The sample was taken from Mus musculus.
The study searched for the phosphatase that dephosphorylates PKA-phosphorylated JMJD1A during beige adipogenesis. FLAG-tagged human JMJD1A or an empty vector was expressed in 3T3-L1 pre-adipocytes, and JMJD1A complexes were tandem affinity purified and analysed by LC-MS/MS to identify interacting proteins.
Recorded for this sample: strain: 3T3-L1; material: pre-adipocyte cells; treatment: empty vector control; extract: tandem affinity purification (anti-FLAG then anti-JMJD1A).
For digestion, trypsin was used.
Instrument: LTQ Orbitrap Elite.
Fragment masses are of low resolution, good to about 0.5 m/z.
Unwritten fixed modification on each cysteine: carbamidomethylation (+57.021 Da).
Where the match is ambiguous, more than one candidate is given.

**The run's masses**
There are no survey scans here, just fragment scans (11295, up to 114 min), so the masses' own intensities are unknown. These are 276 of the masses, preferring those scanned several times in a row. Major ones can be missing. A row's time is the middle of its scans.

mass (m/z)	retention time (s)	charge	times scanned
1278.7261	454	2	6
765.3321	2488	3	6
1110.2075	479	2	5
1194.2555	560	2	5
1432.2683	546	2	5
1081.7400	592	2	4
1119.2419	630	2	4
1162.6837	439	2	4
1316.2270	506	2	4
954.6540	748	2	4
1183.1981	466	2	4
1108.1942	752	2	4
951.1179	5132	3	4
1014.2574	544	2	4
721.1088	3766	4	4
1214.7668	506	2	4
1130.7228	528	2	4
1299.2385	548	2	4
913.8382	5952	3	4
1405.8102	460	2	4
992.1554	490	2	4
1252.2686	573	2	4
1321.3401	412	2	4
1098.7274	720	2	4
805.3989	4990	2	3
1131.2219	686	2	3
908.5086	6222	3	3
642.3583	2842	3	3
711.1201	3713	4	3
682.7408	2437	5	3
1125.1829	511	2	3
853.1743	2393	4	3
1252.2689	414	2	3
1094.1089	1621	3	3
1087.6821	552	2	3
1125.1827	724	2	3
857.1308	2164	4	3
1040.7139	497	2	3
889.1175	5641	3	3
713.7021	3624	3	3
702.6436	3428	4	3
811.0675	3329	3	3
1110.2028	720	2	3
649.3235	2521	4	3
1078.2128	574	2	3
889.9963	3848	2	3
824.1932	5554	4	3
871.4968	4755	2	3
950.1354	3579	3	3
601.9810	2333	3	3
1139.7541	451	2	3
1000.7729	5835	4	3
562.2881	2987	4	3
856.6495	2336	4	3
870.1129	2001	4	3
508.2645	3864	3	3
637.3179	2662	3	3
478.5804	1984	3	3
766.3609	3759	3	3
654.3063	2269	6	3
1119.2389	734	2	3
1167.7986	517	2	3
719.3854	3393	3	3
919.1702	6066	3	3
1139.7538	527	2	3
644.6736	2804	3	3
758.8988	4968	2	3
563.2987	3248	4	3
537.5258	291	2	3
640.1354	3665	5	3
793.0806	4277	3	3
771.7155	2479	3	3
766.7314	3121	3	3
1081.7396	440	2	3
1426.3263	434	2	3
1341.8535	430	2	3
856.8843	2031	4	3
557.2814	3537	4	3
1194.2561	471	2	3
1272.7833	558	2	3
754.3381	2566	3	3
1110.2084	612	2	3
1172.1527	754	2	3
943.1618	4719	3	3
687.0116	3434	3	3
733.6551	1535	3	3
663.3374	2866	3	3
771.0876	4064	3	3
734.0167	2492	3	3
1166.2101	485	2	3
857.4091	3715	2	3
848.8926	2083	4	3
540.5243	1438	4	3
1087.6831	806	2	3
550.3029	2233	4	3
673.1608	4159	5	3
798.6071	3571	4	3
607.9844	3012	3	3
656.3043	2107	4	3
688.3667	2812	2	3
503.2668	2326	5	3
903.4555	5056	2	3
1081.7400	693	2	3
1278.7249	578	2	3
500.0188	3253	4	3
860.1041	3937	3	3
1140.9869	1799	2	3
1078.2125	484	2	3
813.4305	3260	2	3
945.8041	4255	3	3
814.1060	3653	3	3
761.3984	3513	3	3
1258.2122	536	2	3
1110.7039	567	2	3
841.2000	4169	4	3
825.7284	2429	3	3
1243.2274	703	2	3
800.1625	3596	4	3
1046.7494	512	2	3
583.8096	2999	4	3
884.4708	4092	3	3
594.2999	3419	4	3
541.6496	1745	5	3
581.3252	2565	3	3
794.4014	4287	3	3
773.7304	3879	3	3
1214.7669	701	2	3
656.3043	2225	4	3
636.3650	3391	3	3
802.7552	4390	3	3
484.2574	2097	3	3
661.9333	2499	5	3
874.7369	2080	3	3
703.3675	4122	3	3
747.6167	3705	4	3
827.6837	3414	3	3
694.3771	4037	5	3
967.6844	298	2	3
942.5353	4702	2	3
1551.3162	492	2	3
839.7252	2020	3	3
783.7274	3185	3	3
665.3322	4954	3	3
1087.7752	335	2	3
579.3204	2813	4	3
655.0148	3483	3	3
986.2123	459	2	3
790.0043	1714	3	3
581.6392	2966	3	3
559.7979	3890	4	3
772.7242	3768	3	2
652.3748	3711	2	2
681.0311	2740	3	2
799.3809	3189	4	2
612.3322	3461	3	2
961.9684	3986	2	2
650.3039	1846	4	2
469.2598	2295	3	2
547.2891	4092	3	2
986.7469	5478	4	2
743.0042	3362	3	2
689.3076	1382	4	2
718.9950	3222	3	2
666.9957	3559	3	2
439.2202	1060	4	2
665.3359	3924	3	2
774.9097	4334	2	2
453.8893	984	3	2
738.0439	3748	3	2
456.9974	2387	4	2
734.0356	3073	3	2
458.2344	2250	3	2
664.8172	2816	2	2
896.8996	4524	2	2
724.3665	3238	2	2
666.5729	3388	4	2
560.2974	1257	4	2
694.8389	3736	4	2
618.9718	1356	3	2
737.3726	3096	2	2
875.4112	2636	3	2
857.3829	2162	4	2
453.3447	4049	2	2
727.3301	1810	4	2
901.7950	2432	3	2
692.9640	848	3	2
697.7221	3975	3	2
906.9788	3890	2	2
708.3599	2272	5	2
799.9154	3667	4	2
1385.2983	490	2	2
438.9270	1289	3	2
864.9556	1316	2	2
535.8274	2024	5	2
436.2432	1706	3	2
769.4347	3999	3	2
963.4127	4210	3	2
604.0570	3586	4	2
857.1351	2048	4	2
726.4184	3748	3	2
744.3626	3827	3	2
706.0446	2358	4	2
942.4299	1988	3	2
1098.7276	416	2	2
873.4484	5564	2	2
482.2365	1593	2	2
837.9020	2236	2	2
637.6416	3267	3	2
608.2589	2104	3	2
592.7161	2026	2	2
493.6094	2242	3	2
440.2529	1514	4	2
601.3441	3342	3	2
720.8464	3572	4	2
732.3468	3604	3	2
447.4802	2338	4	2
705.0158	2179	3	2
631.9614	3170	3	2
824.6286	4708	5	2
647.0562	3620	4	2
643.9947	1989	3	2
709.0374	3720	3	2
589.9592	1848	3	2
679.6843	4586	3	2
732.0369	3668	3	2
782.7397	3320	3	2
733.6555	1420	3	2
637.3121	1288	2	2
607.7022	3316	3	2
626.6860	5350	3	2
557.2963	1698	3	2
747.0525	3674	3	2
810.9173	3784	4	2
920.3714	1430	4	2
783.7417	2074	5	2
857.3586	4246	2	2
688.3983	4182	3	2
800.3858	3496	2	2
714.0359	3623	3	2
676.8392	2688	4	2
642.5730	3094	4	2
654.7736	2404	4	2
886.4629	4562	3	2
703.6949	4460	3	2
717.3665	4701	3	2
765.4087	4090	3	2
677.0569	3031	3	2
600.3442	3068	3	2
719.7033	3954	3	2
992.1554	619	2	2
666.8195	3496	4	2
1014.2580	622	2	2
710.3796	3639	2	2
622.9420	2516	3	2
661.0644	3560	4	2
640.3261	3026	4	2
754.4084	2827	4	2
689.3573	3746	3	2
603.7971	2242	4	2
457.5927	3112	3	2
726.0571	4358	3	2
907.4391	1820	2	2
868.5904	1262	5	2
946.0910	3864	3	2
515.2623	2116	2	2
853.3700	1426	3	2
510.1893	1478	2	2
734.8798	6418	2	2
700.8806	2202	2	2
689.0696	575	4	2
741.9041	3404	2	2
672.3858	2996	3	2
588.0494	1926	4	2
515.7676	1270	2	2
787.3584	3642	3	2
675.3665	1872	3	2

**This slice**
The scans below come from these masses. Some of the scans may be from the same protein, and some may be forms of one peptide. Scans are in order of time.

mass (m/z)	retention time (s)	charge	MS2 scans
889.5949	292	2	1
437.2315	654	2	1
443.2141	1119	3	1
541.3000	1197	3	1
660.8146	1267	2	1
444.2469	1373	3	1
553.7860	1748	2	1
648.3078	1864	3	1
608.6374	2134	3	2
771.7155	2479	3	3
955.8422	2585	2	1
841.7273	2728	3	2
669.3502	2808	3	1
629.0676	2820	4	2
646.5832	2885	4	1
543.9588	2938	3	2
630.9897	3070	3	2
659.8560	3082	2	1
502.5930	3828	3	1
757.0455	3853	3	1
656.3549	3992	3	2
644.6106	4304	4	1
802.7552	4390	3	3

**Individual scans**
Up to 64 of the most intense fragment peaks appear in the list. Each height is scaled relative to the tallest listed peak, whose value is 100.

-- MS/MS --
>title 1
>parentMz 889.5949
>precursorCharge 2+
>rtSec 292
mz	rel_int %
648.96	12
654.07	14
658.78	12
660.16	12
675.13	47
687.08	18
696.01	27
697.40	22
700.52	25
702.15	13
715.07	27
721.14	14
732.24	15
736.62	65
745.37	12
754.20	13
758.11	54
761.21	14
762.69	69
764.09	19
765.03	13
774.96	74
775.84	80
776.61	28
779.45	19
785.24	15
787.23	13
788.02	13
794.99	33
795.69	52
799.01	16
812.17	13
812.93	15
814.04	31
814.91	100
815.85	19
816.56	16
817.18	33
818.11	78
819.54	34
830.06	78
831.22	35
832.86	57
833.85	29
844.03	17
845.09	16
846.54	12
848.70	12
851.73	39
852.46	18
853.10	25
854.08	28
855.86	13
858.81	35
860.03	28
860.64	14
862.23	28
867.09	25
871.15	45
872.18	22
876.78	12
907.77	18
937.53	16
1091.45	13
Peak assignments: nothing assigned
Ranking: no reliable match

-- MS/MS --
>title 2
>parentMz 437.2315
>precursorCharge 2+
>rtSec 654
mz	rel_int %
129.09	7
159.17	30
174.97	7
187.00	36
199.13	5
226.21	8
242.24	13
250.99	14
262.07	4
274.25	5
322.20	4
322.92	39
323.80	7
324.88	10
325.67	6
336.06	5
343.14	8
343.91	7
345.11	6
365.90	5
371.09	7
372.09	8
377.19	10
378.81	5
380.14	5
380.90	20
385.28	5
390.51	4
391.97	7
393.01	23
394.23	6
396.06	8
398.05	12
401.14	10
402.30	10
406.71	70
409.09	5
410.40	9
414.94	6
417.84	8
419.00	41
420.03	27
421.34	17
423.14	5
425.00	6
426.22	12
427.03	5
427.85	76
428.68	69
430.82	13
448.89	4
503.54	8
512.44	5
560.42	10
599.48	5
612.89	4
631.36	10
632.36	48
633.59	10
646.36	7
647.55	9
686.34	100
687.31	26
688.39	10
Peak assignments: 503.54 = y6, 631.36 = y7 +Q, 226.21 = b3-NH3, 427.85 = precursor-H2O++
Ranking:
1) KGGQGGQGGK (confidence 0.70)
2) NQQLQSR (confidence 0.10)
The evidence is split between these peptides.
From: Predicted gene 8334 (Gm8334, A0ABA7IXC4), if the peptide is right

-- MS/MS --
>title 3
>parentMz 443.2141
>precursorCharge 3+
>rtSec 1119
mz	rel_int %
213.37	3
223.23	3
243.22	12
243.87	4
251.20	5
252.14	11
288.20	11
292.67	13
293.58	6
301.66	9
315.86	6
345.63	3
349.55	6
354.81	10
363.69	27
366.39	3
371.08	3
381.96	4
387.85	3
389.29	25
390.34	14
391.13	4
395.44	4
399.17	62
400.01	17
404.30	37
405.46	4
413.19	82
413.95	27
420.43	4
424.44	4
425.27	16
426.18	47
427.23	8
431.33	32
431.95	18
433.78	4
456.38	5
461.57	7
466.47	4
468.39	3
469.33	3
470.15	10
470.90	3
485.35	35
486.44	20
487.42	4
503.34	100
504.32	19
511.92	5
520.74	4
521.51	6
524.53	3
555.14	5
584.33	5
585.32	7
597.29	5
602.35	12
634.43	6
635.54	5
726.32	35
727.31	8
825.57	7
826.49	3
Peak assignments: 288.20 = y2 +LR, 389.29 = y3 +T, 503.34 = y4 +N, 252.14 = y4++, 602.35 = y5 +V, 301.66 = y5++, 366.39 = y6++ +E, 597.29 = b5, 726.32 = b6 +E, 363.69 = b6++, 413.19 = b7++ +V, 470.15 = b8++ +N, 520.74 = b9++ +T, 485.35 = y4-H2O, 292.67 = y5-H2O++, 354.81 = b6-H2O++, 404.30 = b7-H2O++, 504.32 = y4 M+1, 727.31 = b6 M+1
Ranking:
1) SNHEEEVNTLR (confidence 0.90)

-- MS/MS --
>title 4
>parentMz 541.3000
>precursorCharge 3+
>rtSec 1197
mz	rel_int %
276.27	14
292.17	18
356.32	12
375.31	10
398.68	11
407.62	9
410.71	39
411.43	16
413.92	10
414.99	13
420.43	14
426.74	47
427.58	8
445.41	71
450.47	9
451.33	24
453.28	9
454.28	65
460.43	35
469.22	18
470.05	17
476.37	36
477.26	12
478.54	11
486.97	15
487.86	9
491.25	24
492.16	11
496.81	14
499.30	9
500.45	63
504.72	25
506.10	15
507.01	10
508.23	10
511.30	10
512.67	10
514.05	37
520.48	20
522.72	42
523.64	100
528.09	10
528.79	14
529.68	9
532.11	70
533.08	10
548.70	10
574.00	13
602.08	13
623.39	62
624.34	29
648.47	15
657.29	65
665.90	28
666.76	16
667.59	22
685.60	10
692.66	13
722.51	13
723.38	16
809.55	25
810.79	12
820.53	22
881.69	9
Peak assignments: 276.27 = y2 +TR, 375.31 = y3 +V, 476.37 = y4 +T, 623.39 = y5 +F, 722.51 = y6 +V, 809.55 = y7 +S, 469.22 = y8++ +Q, 602.08 = y10++ +KH, 665.90 = y11++ +Q, 292.17 = b2 +YK, 420.43 = b3 +Q, 407.62 = b6++ +KHQ, 500.45 = b8++ +SV, 574.00 = b9++ +F, 477.26 = y4 M+1
Ranking:
1) YKQKHQSVFTVTR (confidence 0.99)
From: Complement C1q subcomponent subunit C (C1qc, Q02105)

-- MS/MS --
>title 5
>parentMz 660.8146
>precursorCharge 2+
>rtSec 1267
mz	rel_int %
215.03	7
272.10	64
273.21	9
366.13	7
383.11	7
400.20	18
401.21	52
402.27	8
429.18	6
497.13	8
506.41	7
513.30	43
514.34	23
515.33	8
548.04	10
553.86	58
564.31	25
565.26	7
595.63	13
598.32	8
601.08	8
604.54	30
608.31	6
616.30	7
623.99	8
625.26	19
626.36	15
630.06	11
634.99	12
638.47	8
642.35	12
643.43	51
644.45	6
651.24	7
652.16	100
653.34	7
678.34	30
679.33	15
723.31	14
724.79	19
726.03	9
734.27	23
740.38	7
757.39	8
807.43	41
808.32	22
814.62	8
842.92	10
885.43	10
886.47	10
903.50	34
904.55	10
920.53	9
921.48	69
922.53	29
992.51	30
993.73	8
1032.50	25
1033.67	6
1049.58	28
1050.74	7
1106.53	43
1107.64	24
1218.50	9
Peak assignments: 272.10 = y2 +PR, 401.21 = y3 +E, 564.31 = y4 +Y, 678.34 = y5 +N, 807.43 = y6 +E, 921.48 = y7 +N, 992.51 = y8 +A, 1106.53 = y9 +N, 553.86 = y9++, 604.54 = y10++ +T, 400.20 = b4, 514.34 = b5 +N, 643.43 = b6 +E, 757.39 = b7 +N, 920.53 = b8 +Y, 1049.58 = b9 +E, 625.26 = b6-H2O, 740.38 = b7-NH3, 1032.50 = b9-NH3, 652.16 = precursor-H2O++, 402.27 = y3 M+1, 515.33 = b5 M+1, 565.26 = y4 M+1, 644.45 = b6 M+1, 679.33 = y5 M+1, 808.32 = y6 M+1, 922.53 = y7 M+1, 1033.67 = b9-NH3 M+1, 1050.74 = b9 M+1, 1107.64 = y9 M+1
Ranking:
1) ITNANENYEPR (confidence 0.99)
From: Complement C1q subcomponent subunit B (C1qb, P14106)

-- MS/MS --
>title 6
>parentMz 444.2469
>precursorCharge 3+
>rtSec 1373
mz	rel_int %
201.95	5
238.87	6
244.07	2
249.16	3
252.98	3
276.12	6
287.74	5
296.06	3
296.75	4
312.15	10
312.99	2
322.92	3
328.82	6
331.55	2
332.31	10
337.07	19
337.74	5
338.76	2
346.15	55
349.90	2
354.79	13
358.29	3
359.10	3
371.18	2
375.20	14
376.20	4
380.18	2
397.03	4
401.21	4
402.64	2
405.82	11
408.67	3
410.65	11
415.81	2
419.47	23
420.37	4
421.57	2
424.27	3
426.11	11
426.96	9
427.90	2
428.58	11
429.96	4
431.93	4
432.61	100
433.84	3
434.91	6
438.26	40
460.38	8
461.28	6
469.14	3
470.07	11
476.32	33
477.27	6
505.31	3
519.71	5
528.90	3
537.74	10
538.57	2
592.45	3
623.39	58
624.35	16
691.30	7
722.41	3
Relative to scan 4, the neutral mass is about 291.16 Da lighter. Shared peaks include scan 4's y2, y3, y4, y5 and y6. Shifted by that mass, divided by the ion's charge: that scan's b8++ to 354.79 (b6++ here), b9++ to 428.58 (b7++ here).
Peak assignments: 276.12 = y2 +TR, 375.20 = y3 +V, 476.32 = y4 +T, 623.39 = y5 +F, 312.15 = y5++, 722.41 = y6 +V, 537.74 = y9++ +HQS, 354.79 = b6++, 428.58 = b7++ +F, 419.47 = b7-H2O++, 346.15 = b6-H2O++ or b6-NH3++, 438.26 = precursor-H2O+++, 477.27 = y4 M+1, 624.35 = y5 M+1
Ranking:
1) QKHQSVFTVTR (confidence 0.99)
From: Complement C1q subcomponent subunit C (C1qc, Q02105)

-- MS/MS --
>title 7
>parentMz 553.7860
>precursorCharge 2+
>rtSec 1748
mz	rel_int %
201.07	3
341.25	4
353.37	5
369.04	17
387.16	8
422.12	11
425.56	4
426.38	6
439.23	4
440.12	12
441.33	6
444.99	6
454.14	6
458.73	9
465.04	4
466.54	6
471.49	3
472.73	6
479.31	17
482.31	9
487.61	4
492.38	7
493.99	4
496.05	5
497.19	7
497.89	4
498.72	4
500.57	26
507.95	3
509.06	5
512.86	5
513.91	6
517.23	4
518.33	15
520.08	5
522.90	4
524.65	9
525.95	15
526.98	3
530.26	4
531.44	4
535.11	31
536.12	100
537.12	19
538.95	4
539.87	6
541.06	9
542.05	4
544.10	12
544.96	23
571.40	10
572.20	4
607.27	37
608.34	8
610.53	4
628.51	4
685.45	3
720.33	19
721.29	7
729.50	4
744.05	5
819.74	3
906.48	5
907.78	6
Peak assignments: 422.12 = y3 +SCR, 479.31 = y4 +G, 536.12 = y5 +G, 607.27 = y6 +A, 720.33 = y7 +L, 906.48 = y9 +SV, 201.07 = b2 +IS, 387.16 = b4 +SV, 571.40 = b6 +LA, 628.51 = b7 +G, 685.45 = b8 +G, 518.33 = y5-H2O, 369.04 = b4-H2O, 482.31 = b5-H2O, 544.96 = precursor-H2O++, 537.12 = y5 M+1, 608.34 = y6 M+1, 721.29 = y7 M+1
Ranking:
1) ISSVLAGGSCR (confidence 0.99)
From: Keratin, type I cytoskeletal 14 (KRT14, P02533, Homo sapiens) (or a close relative), a common contaminant

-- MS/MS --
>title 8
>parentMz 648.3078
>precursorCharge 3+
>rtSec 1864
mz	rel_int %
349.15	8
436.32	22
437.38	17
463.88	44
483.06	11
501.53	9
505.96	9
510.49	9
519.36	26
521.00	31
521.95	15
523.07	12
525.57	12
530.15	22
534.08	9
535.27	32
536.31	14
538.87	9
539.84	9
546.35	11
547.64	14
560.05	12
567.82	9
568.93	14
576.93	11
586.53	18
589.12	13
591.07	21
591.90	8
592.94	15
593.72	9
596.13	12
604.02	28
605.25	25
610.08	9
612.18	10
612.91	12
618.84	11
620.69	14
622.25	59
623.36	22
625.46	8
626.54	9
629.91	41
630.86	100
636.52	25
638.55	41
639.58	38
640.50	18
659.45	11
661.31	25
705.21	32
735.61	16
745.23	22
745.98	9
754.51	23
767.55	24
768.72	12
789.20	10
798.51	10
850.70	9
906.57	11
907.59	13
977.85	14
Peak assignments: 349.15 = y3 +SSR, 436.32 = y4 +S, 622.25 = y6 +SV, 735.61 = y7 +L, 906.57 = y10 +GGG, 519.36 = b10++, 661.31 = b14++, 705.21 = b15++ +S, 754.51 = b16++ +V, 535.27 = y5 or y11++, 623.36 = y6 M+1
Ranking:
1) GGSCRAPSTYGGGLSVSSSR (confidence 0.90)
From: Keratin, type I cytoskeletal 14 (KRT14, P02533, Homo sapiens) (or a close relative), a common contaminant

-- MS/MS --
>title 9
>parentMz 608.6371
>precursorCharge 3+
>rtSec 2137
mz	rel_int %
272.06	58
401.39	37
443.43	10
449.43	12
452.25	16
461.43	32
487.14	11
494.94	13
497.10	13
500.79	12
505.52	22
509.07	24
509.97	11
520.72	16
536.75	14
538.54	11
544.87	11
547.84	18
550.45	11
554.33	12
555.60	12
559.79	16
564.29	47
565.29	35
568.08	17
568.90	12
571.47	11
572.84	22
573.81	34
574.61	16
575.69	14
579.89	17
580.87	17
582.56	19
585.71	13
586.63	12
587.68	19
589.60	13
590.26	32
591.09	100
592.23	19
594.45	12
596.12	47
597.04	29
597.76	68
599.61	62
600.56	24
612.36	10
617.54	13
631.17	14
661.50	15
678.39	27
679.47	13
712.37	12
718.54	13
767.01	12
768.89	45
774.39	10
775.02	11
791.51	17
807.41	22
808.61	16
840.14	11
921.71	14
Relative to scan 5, the neutral mass is about 503.27 Da heavier. Recurring here: scan 5's y2, y3, y4, y5 and y6.
Peak assignments: 272.06 = y2 +PR, 401.39 = y3 +E, 564.29 = y4 +Y, 678.39 = y5 +N, 807.41 = y6 +E, 461.43 = y7++ +N, 774.39 = y13++, 718.54 = b6, 573.81 = b10++, 712.37 = b12++ +NY, 452.25 = b8++ or y7-H2O++, 679.47 = y5 M+1
Ranking:
1) FEKVITNANENYEPR (confidence 0.99)
From: Complement C1q subcomponent subunit B (C1qb, P14106)

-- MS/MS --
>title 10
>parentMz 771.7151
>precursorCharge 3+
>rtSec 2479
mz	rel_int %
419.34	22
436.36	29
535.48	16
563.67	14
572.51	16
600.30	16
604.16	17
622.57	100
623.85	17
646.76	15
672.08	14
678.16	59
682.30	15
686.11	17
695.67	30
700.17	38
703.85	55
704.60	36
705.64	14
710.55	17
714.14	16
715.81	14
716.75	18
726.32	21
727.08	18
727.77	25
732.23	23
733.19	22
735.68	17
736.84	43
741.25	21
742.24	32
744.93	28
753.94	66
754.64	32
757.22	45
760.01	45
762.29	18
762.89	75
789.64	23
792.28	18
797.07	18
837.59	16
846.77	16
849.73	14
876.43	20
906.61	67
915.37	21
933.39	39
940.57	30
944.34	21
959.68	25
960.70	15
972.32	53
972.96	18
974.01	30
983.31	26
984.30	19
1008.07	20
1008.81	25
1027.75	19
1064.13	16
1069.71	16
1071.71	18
Relative to scan 8, the neutral mass is about 370.22 Da heavier. The peaks in common include scan 8's y4, y6, y7 and y10. Shifted by that mass, divided by the ion's charge: scan 8's b14++ to 846.77 (b18++ here).
Peak assignments: 436.36 = y4, 535.48 = y5 +V, 622.57 = y6 +S, 735.68 = y7 +L, 849.73 = y9 +GG, 906.61 = y10 +G, 1069.71 = y11 +Y, 678.16 = y14++ +PST, 915.37 = y18++, 972.32 = y20++ +GG, 1064.13 = y22++ +LA, 959.68 = b10, 846.77 = b18++, 983.31 = b21++ +SVS, 419.34 = y4-NH3, 695.67 = b14-H2O++, 572.51 = b7 or b12++, 960.70 = b10 M+1
Ranking:
1) SVLAGGSCRAPSTYGGGLSVSSSR (confidence 0.99)
From: Keratin, type I cytoskeletal 14 (KRT14, P02533, Homo sapiens) (or a close relative), a common contaminant

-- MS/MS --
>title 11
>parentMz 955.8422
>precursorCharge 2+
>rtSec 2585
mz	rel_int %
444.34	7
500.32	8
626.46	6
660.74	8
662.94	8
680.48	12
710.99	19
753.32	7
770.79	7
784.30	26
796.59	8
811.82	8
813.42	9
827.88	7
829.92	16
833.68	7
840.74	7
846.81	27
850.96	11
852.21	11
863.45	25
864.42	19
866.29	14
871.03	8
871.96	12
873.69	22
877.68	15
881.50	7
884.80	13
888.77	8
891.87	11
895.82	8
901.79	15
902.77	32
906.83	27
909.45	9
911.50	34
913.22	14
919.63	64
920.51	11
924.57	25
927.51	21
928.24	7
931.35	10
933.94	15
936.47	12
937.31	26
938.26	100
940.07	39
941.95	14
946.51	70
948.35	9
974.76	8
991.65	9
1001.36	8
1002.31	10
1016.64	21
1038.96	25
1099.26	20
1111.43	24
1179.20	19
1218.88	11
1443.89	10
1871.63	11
Peak assignments: nothing assigned
Ranking: no reliable match

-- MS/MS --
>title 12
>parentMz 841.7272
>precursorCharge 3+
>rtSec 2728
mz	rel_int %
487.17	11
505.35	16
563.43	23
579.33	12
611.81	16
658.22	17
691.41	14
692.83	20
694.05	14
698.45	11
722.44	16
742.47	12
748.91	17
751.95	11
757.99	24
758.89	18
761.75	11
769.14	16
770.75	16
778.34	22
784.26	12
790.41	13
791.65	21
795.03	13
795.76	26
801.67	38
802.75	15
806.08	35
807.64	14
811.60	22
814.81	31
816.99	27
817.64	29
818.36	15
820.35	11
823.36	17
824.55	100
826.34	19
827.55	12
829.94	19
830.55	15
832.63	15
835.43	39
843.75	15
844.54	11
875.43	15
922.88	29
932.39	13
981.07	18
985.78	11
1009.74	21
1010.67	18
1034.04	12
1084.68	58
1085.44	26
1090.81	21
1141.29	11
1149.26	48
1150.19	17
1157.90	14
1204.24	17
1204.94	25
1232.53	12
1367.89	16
Peak assignments: 563.43 = y5, 691.41 = y6 +Q, 778.34 = y7 +S, 835.43 = y8 +G, 1009.74 = y10 +SS, 829.94 = y16++, 1084.68 = y21++, 1149.26 = y22++ +E, 1367.89 = b13, 757.99 = b14++ +F, 801.67 = b15++ +S, 981.07 = b19++
Ranking:
1) LLEGEDAHLSSSQFSSGSQSSRDV (confidence 0.90)
From: Keratin, type I cytoskeletal 14 (KRT14, P02533, Homo sapiens) (or a close relative), a common contaminant

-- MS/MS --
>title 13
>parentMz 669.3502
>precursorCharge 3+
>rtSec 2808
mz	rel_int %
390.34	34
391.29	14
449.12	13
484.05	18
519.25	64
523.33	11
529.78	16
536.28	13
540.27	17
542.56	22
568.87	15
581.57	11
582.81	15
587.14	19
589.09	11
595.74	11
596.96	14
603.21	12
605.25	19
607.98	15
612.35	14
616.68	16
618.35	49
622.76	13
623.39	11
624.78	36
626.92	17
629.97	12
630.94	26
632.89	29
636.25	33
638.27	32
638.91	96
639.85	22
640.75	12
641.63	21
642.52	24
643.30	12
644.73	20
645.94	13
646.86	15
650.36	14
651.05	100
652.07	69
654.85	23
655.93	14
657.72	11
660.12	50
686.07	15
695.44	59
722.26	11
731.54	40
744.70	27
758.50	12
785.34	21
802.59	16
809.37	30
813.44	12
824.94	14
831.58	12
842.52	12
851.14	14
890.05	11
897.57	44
Peak assignments: 390.34 = y3 +TNR, 519.25 = y4 +E, 618.35 = y5 +V, 731.54 = y6 +L, 802.59 = y7 +A, 897.57 = y15++, 638.27 = b11++, 744.70 = b13++ +LV, 809.37 = b14++ +E
Ranking:
1) VLNETRAQYEALVETNR (confidence 0.90)

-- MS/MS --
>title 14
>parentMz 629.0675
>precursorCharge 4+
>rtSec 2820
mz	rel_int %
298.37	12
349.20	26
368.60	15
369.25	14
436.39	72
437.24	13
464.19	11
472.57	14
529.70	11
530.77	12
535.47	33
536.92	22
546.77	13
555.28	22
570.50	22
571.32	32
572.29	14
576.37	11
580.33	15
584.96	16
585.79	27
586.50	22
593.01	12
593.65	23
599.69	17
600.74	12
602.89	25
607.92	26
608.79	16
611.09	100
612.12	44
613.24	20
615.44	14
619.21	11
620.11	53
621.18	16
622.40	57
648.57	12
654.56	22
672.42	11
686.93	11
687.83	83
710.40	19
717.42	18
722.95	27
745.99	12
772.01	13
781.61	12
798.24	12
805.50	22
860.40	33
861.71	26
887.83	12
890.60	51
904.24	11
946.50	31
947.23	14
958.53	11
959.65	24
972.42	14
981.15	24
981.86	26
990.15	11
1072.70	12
Against scan 10, the neutral mass is about 200.12 Da heavier. Recurring here: that scan's y4, y5, y6 and y20++. Moved by the same mass, divided by the ion's charge: that scan's b18++ to 946.50 (b20++ here).
Peak assignments: 349.20 = y3 +SSR, 436.39 = y4 +S, 535.47 = y5 +V, 622.40 = y6 +S, 972.42 = y20++, 571.32 = b6, 580.33 = b12++, 722.95 = b15++ +PST, 861.71 = b18++ +YGG, 946.50 = b20++ +GL, 990.15 = b21++ +S, 717.42 = y7-H2O, 369.25 = b4-H2O, 620.11 = b13-H2O++, 672.42 = b14++ or y21+++, 437.24 = y4 M+1, 572.29 = b6 M+1
Ranking:
1) ISSVLAGGSCRAPSTYGGGLSVSSSR (confidence 0.90)
From: Keratin, type I cytoskeletal 14 (KRT14, P02533, Homo sapiens) (or a close relative), a common contaminant

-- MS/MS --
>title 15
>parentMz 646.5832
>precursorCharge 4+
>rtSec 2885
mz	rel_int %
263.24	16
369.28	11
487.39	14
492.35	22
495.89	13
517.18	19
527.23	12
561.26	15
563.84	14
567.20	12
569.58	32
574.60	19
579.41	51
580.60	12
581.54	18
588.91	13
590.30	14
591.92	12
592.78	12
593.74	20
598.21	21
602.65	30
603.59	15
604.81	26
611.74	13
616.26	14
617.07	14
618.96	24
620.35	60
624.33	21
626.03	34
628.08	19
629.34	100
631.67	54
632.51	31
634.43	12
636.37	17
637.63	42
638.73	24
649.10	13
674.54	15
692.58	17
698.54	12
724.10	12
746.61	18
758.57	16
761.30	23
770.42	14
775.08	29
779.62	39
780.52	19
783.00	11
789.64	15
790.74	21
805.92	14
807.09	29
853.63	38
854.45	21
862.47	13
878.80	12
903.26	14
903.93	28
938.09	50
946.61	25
Peak assignments: nothing assigned
Ranking: no confident match

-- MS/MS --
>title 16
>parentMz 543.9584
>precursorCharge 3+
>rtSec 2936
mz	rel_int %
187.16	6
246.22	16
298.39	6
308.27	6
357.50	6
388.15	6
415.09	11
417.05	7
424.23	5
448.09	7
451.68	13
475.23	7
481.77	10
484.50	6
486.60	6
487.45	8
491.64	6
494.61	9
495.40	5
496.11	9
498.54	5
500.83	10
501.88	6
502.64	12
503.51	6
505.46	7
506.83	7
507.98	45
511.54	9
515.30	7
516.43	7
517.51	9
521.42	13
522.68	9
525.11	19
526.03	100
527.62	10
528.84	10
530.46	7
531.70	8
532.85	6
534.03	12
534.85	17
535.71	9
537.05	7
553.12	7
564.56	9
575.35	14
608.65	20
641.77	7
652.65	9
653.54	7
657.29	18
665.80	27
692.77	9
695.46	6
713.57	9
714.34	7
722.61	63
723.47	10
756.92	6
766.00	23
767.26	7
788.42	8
Peak assignments: 246.22 = y2 +AR, 451.68 = y8++, 507.98 = y9++ +L, 608.65 = y11++ +EA, 665.80 = y12++ +D, 722.61 = y13++ +L, 766.00 = y14++ +S, 187.16 = b2 +VS, 415.09 = b4 +LD, 506.83 = b9++, 692.77 = b13++
Ranking:
1) VSLDEALQRGTVDAR (confidence 0.99)
From: Plectin (Plec, Q9QXS1)

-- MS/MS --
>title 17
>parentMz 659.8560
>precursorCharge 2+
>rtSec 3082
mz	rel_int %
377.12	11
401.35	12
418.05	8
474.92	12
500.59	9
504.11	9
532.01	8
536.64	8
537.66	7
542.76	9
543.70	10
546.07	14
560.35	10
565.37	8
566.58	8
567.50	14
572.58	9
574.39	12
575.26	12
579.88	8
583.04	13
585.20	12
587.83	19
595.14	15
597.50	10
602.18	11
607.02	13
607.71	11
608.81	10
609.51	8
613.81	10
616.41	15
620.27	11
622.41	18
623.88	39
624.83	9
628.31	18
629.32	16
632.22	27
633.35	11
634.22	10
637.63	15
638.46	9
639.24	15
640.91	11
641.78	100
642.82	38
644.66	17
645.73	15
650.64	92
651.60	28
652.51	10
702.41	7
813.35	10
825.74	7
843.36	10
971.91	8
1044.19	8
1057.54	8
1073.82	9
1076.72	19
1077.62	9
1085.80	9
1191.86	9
Peak assignments: nothing assigned
Ranking: unassigned

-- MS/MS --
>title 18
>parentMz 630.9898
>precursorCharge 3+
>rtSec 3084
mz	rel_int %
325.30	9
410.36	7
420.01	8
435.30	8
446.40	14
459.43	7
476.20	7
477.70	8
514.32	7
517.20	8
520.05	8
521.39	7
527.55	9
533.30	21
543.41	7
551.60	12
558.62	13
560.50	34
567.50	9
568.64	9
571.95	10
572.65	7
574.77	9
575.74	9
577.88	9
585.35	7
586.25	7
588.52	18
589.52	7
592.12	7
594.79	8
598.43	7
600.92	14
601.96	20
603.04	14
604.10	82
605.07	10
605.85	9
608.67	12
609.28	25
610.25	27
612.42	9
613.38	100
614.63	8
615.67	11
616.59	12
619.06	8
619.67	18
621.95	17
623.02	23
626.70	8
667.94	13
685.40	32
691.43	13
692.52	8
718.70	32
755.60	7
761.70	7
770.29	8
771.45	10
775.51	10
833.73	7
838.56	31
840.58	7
Peak assignments: 446.40 = y4, 533.30 = y5 +S, 691.43 = y7 +SA, 838.56 = y8 +M(+15.99), 476.20 = y9++ +I, 560.50 = y11++ +PA, 604.10 = y12++ +S, 667.94 = y13++ +Q, 718.70 = y14++ +T, 685.40 = b6, 527.55 = b10++, 600.92 = b11++ +M(+15.99)
Ranking:
1) ENVLTQSPAIM(+15.99)SASLGEK (confidence 0.99)
From: Immunoglobulin kappa variable 4-50 (Igkv4-50, A0A0B4J1J0)

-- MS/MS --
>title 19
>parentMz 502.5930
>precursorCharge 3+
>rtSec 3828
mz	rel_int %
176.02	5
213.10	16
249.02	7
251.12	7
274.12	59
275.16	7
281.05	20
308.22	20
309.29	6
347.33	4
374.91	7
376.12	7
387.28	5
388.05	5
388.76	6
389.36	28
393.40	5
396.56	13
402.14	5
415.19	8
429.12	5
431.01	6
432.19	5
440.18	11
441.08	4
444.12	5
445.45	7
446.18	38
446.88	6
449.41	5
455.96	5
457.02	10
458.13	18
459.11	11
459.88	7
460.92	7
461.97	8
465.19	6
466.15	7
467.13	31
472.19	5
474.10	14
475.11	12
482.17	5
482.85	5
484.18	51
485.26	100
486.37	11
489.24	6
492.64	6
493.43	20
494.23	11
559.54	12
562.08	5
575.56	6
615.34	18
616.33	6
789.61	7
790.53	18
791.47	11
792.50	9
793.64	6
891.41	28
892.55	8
Peak assignments: 274.12 = y2 +VR, 389.36 = y3 +D, 615.34 = y5 +LL, 308.22 = y5++, 396.56 = b6++, 891.41 = b7 +V, 446.18 = b7++, 485.26 = y4-NH3, 559.54 = b9++ or y9-H2O++, 486.37 = y4-NH3 M+1, 616.33 = y5 M+1, 892.55 = b7 M+1
Ranking:
1) QNQEYQ(+0.98)VLLDVR (confidence 0.25)
2) QN(+0.98)QEYQVLLDVR (confidence 0.10)
Too few site-determining ions to place the modification firmly.

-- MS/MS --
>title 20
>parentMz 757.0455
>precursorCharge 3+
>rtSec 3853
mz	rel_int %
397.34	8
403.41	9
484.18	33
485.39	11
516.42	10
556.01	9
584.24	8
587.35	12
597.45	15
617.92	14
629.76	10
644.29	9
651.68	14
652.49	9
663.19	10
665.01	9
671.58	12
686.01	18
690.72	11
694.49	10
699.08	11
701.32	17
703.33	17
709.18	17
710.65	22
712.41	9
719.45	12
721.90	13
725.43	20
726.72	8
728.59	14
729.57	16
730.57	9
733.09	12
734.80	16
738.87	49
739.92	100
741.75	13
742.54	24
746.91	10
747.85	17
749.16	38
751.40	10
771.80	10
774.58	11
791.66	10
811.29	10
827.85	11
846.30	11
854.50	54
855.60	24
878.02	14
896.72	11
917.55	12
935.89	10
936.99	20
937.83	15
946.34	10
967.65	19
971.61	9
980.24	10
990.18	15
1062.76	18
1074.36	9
Peak assignments: nothing assigned
Ranking: unidentified

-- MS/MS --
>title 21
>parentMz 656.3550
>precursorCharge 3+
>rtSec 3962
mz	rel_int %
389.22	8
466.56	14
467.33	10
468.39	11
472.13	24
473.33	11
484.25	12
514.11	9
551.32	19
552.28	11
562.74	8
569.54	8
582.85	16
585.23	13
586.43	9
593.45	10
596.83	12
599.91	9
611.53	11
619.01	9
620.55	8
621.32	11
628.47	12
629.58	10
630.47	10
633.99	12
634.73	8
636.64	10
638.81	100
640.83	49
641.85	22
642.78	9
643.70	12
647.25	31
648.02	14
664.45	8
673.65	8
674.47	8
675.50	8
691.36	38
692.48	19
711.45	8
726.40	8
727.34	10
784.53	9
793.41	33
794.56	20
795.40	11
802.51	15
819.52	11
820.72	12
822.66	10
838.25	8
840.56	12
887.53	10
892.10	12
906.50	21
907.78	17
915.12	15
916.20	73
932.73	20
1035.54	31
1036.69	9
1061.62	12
Peak assignments: nothing assigned
Ranking: no reliable match

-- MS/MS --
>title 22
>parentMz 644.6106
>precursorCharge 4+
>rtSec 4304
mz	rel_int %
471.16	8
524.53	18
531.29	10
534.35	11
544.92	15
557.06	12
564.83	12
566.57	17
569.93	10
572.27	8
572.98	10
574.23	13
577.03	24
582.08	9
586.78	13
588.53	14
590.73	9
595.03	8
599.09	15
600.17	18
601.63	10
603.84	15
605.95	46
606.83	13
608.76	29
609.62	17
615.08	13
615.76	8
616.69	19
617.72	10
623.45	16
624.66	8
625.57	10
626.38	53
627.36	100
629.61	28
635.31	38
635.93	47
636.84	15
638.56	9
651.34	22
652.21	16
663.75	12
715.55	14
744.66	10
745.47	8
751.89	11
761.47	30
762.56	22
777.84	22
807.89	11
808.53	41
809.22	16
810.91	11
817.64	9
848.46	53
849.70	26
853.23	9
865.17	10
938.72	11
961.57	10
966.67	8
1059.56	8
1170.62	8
Peak assignments: 761.47 = y7, 848.46 = y8 +S, 961.57 = y9 +I, 595.03 = b9++, 651.34 = b10++ +L, 715.55 = b11++ +Q, 807.89 = b13++ +AN, 605.95 = b15+++ +IS, 1059.56 = b18++ +DTS, 1170.62 = b9-H2O
Ranking:
1) RLYQ(+0.98)EEIRVLQANISDTSVIVK (confidence 0.50)
2) RLYQEEIRVLQ(+0.98)ANISDTSVIVK (confidence 0.10)
3) R(+0.98)LYQEEIRVLQANISDTSVIVK (confidence 0.10)
4) RLYQEEIRVLQAN(+0.98)ISDTSVIVK (confidence 0.05)
Too few site-determining ions to place the modification firmly.

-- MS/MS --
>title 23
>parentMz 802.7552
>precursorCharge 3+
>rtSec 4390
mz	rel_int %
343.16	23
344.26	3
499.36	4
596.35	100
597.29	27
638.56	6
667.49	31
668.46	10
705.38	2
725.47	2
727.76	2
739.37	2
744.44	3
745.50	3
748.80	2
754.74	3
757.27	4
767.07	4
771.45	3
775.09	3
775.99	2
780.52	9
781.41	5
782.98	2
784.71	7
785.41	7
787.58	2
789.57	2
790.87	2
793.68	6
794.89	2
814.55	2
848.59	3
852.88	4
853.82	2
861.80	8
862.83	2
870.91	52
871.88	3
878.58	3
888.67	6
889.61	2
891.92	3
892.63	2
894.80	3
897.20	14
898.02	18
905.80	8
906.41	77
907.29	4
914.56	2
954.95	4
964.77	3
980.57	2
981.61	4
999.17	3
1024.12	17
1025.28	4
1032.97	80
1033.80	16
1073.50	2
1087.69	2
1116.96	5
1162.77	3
Peak assignments: 499.36 = y5, 596.35 = y6 +P, 667.49 = y7 +A, 780.52 = y8 +L, 981.61 = y10 +SN, 870.91 = b15++, 906.41 = b16++ +A, 1032.97 = b19++ +PGV, 980.57 = b9-H2O, 897.20 = b16-H2O++, 343.16 = y3 or b4-H2O, 861.80 = b15-H2O++ or b15-NH3++, 597.29 = y6 M+1, 668.46 = y7 M+1, 781.41 = y8 M+1
Ranking:
1) SDASPKLWIYYTSNLAPGVPAR (confidence 0.90)
From: Immunoglobulin kappa variable 4-50 (Igkv4-50, A0A0B4J1J0)

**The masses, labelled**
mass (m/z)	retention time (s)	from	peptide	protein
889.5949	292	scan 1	unlabelled	-
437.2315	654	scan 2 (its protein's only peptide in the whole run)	KGGQGGQGGK (uncertain)	Predicted gene 8334 (A0ABA7IXC4), if the peptide is right (rests on one peptide)
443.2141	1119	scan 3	SNHEEEVNTLR	-
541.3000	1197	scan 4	YKQKHQSVFTVTR	C1qc
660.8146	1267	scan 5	ITNANENYEPR	C1qb
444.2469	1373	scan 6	QKHQSVFTVTR	C1qc
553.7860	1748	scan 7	ISSVLAGGSCR	KRT14 of Homo sapiens (or a close relative), a contaminant
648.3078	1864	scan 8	GGSCRAPSTYGGGLSVSSSR	KRT14 of Homo sapiens (or a close relative), a contaminant
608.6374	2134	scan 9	FEKVITNANENYEPR	C1qb
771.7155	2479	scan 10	SVLAGGSCRAPSTYGGGLSVSSSR	KRT14 of Homo sapiens (or a close relative), a contaminant
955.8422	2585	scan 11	unlabelled	-
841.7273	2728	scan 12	LLEGEDAHLSSSQFSSGSQSSRDV	KRT14 of Homo sapiens (or a close relative), a contaminant
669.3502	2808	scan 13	VLNETRAQYEALVETNR	-
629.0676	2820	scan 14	ISSVLAGGSCRAPSTYGGGLSVSSSR	KRT14 of Homo sapiens (or a close relative), a contaminant
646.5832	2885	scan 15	unlabelled	-
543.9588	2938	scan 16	VSLDEALQRGTVDAR	Plec
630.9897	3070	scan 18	ENVLTQSPAIM(+15.99)SASLGEK	Igkv4-50
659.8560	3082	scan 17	unlabelled	-
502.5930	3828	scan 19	QNQEYQ(+0.98)VLLDVR (only a guess)	-
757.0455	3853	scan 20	unlabelled	-
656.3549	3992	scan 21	unlabelled	-
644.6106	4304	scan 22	RLYQ(+0.98)EEIRVLQANISDTSVIVK (uncertain)	-
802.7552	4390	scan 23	SDASPKLWIYYTSNLAPGVPAR	Igkv4-50

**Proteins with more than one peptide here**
- Scans 4 and 6: 2 peptides of Complement C1q subcomponent subunit C (C1qc, Q02105). These scans cover residues 115-127 of its 246 residues.
- Scans 5 and 9: 2 peptides of Complement C1q subcomponent subunit B (C1qb, P14106). These scans cover residues 140-154 of its 253 residues.
- Scans 7, 8, 10, 12 and 14: 5 peptides of Keratin, type I cytoskeletal 14 (KRT14, P02533, Homo sapiens), a common contaminant. These scans cover residues 31-56 and 418-441 of its 472 residues.
- Scans 18 and 23: 2 peptides of Immunoglobulin kappa variable 4-50 (Igkv4-50, A0A0B4J1J0). These scans cover residues 23-40 and 61-82 of its 117 residues.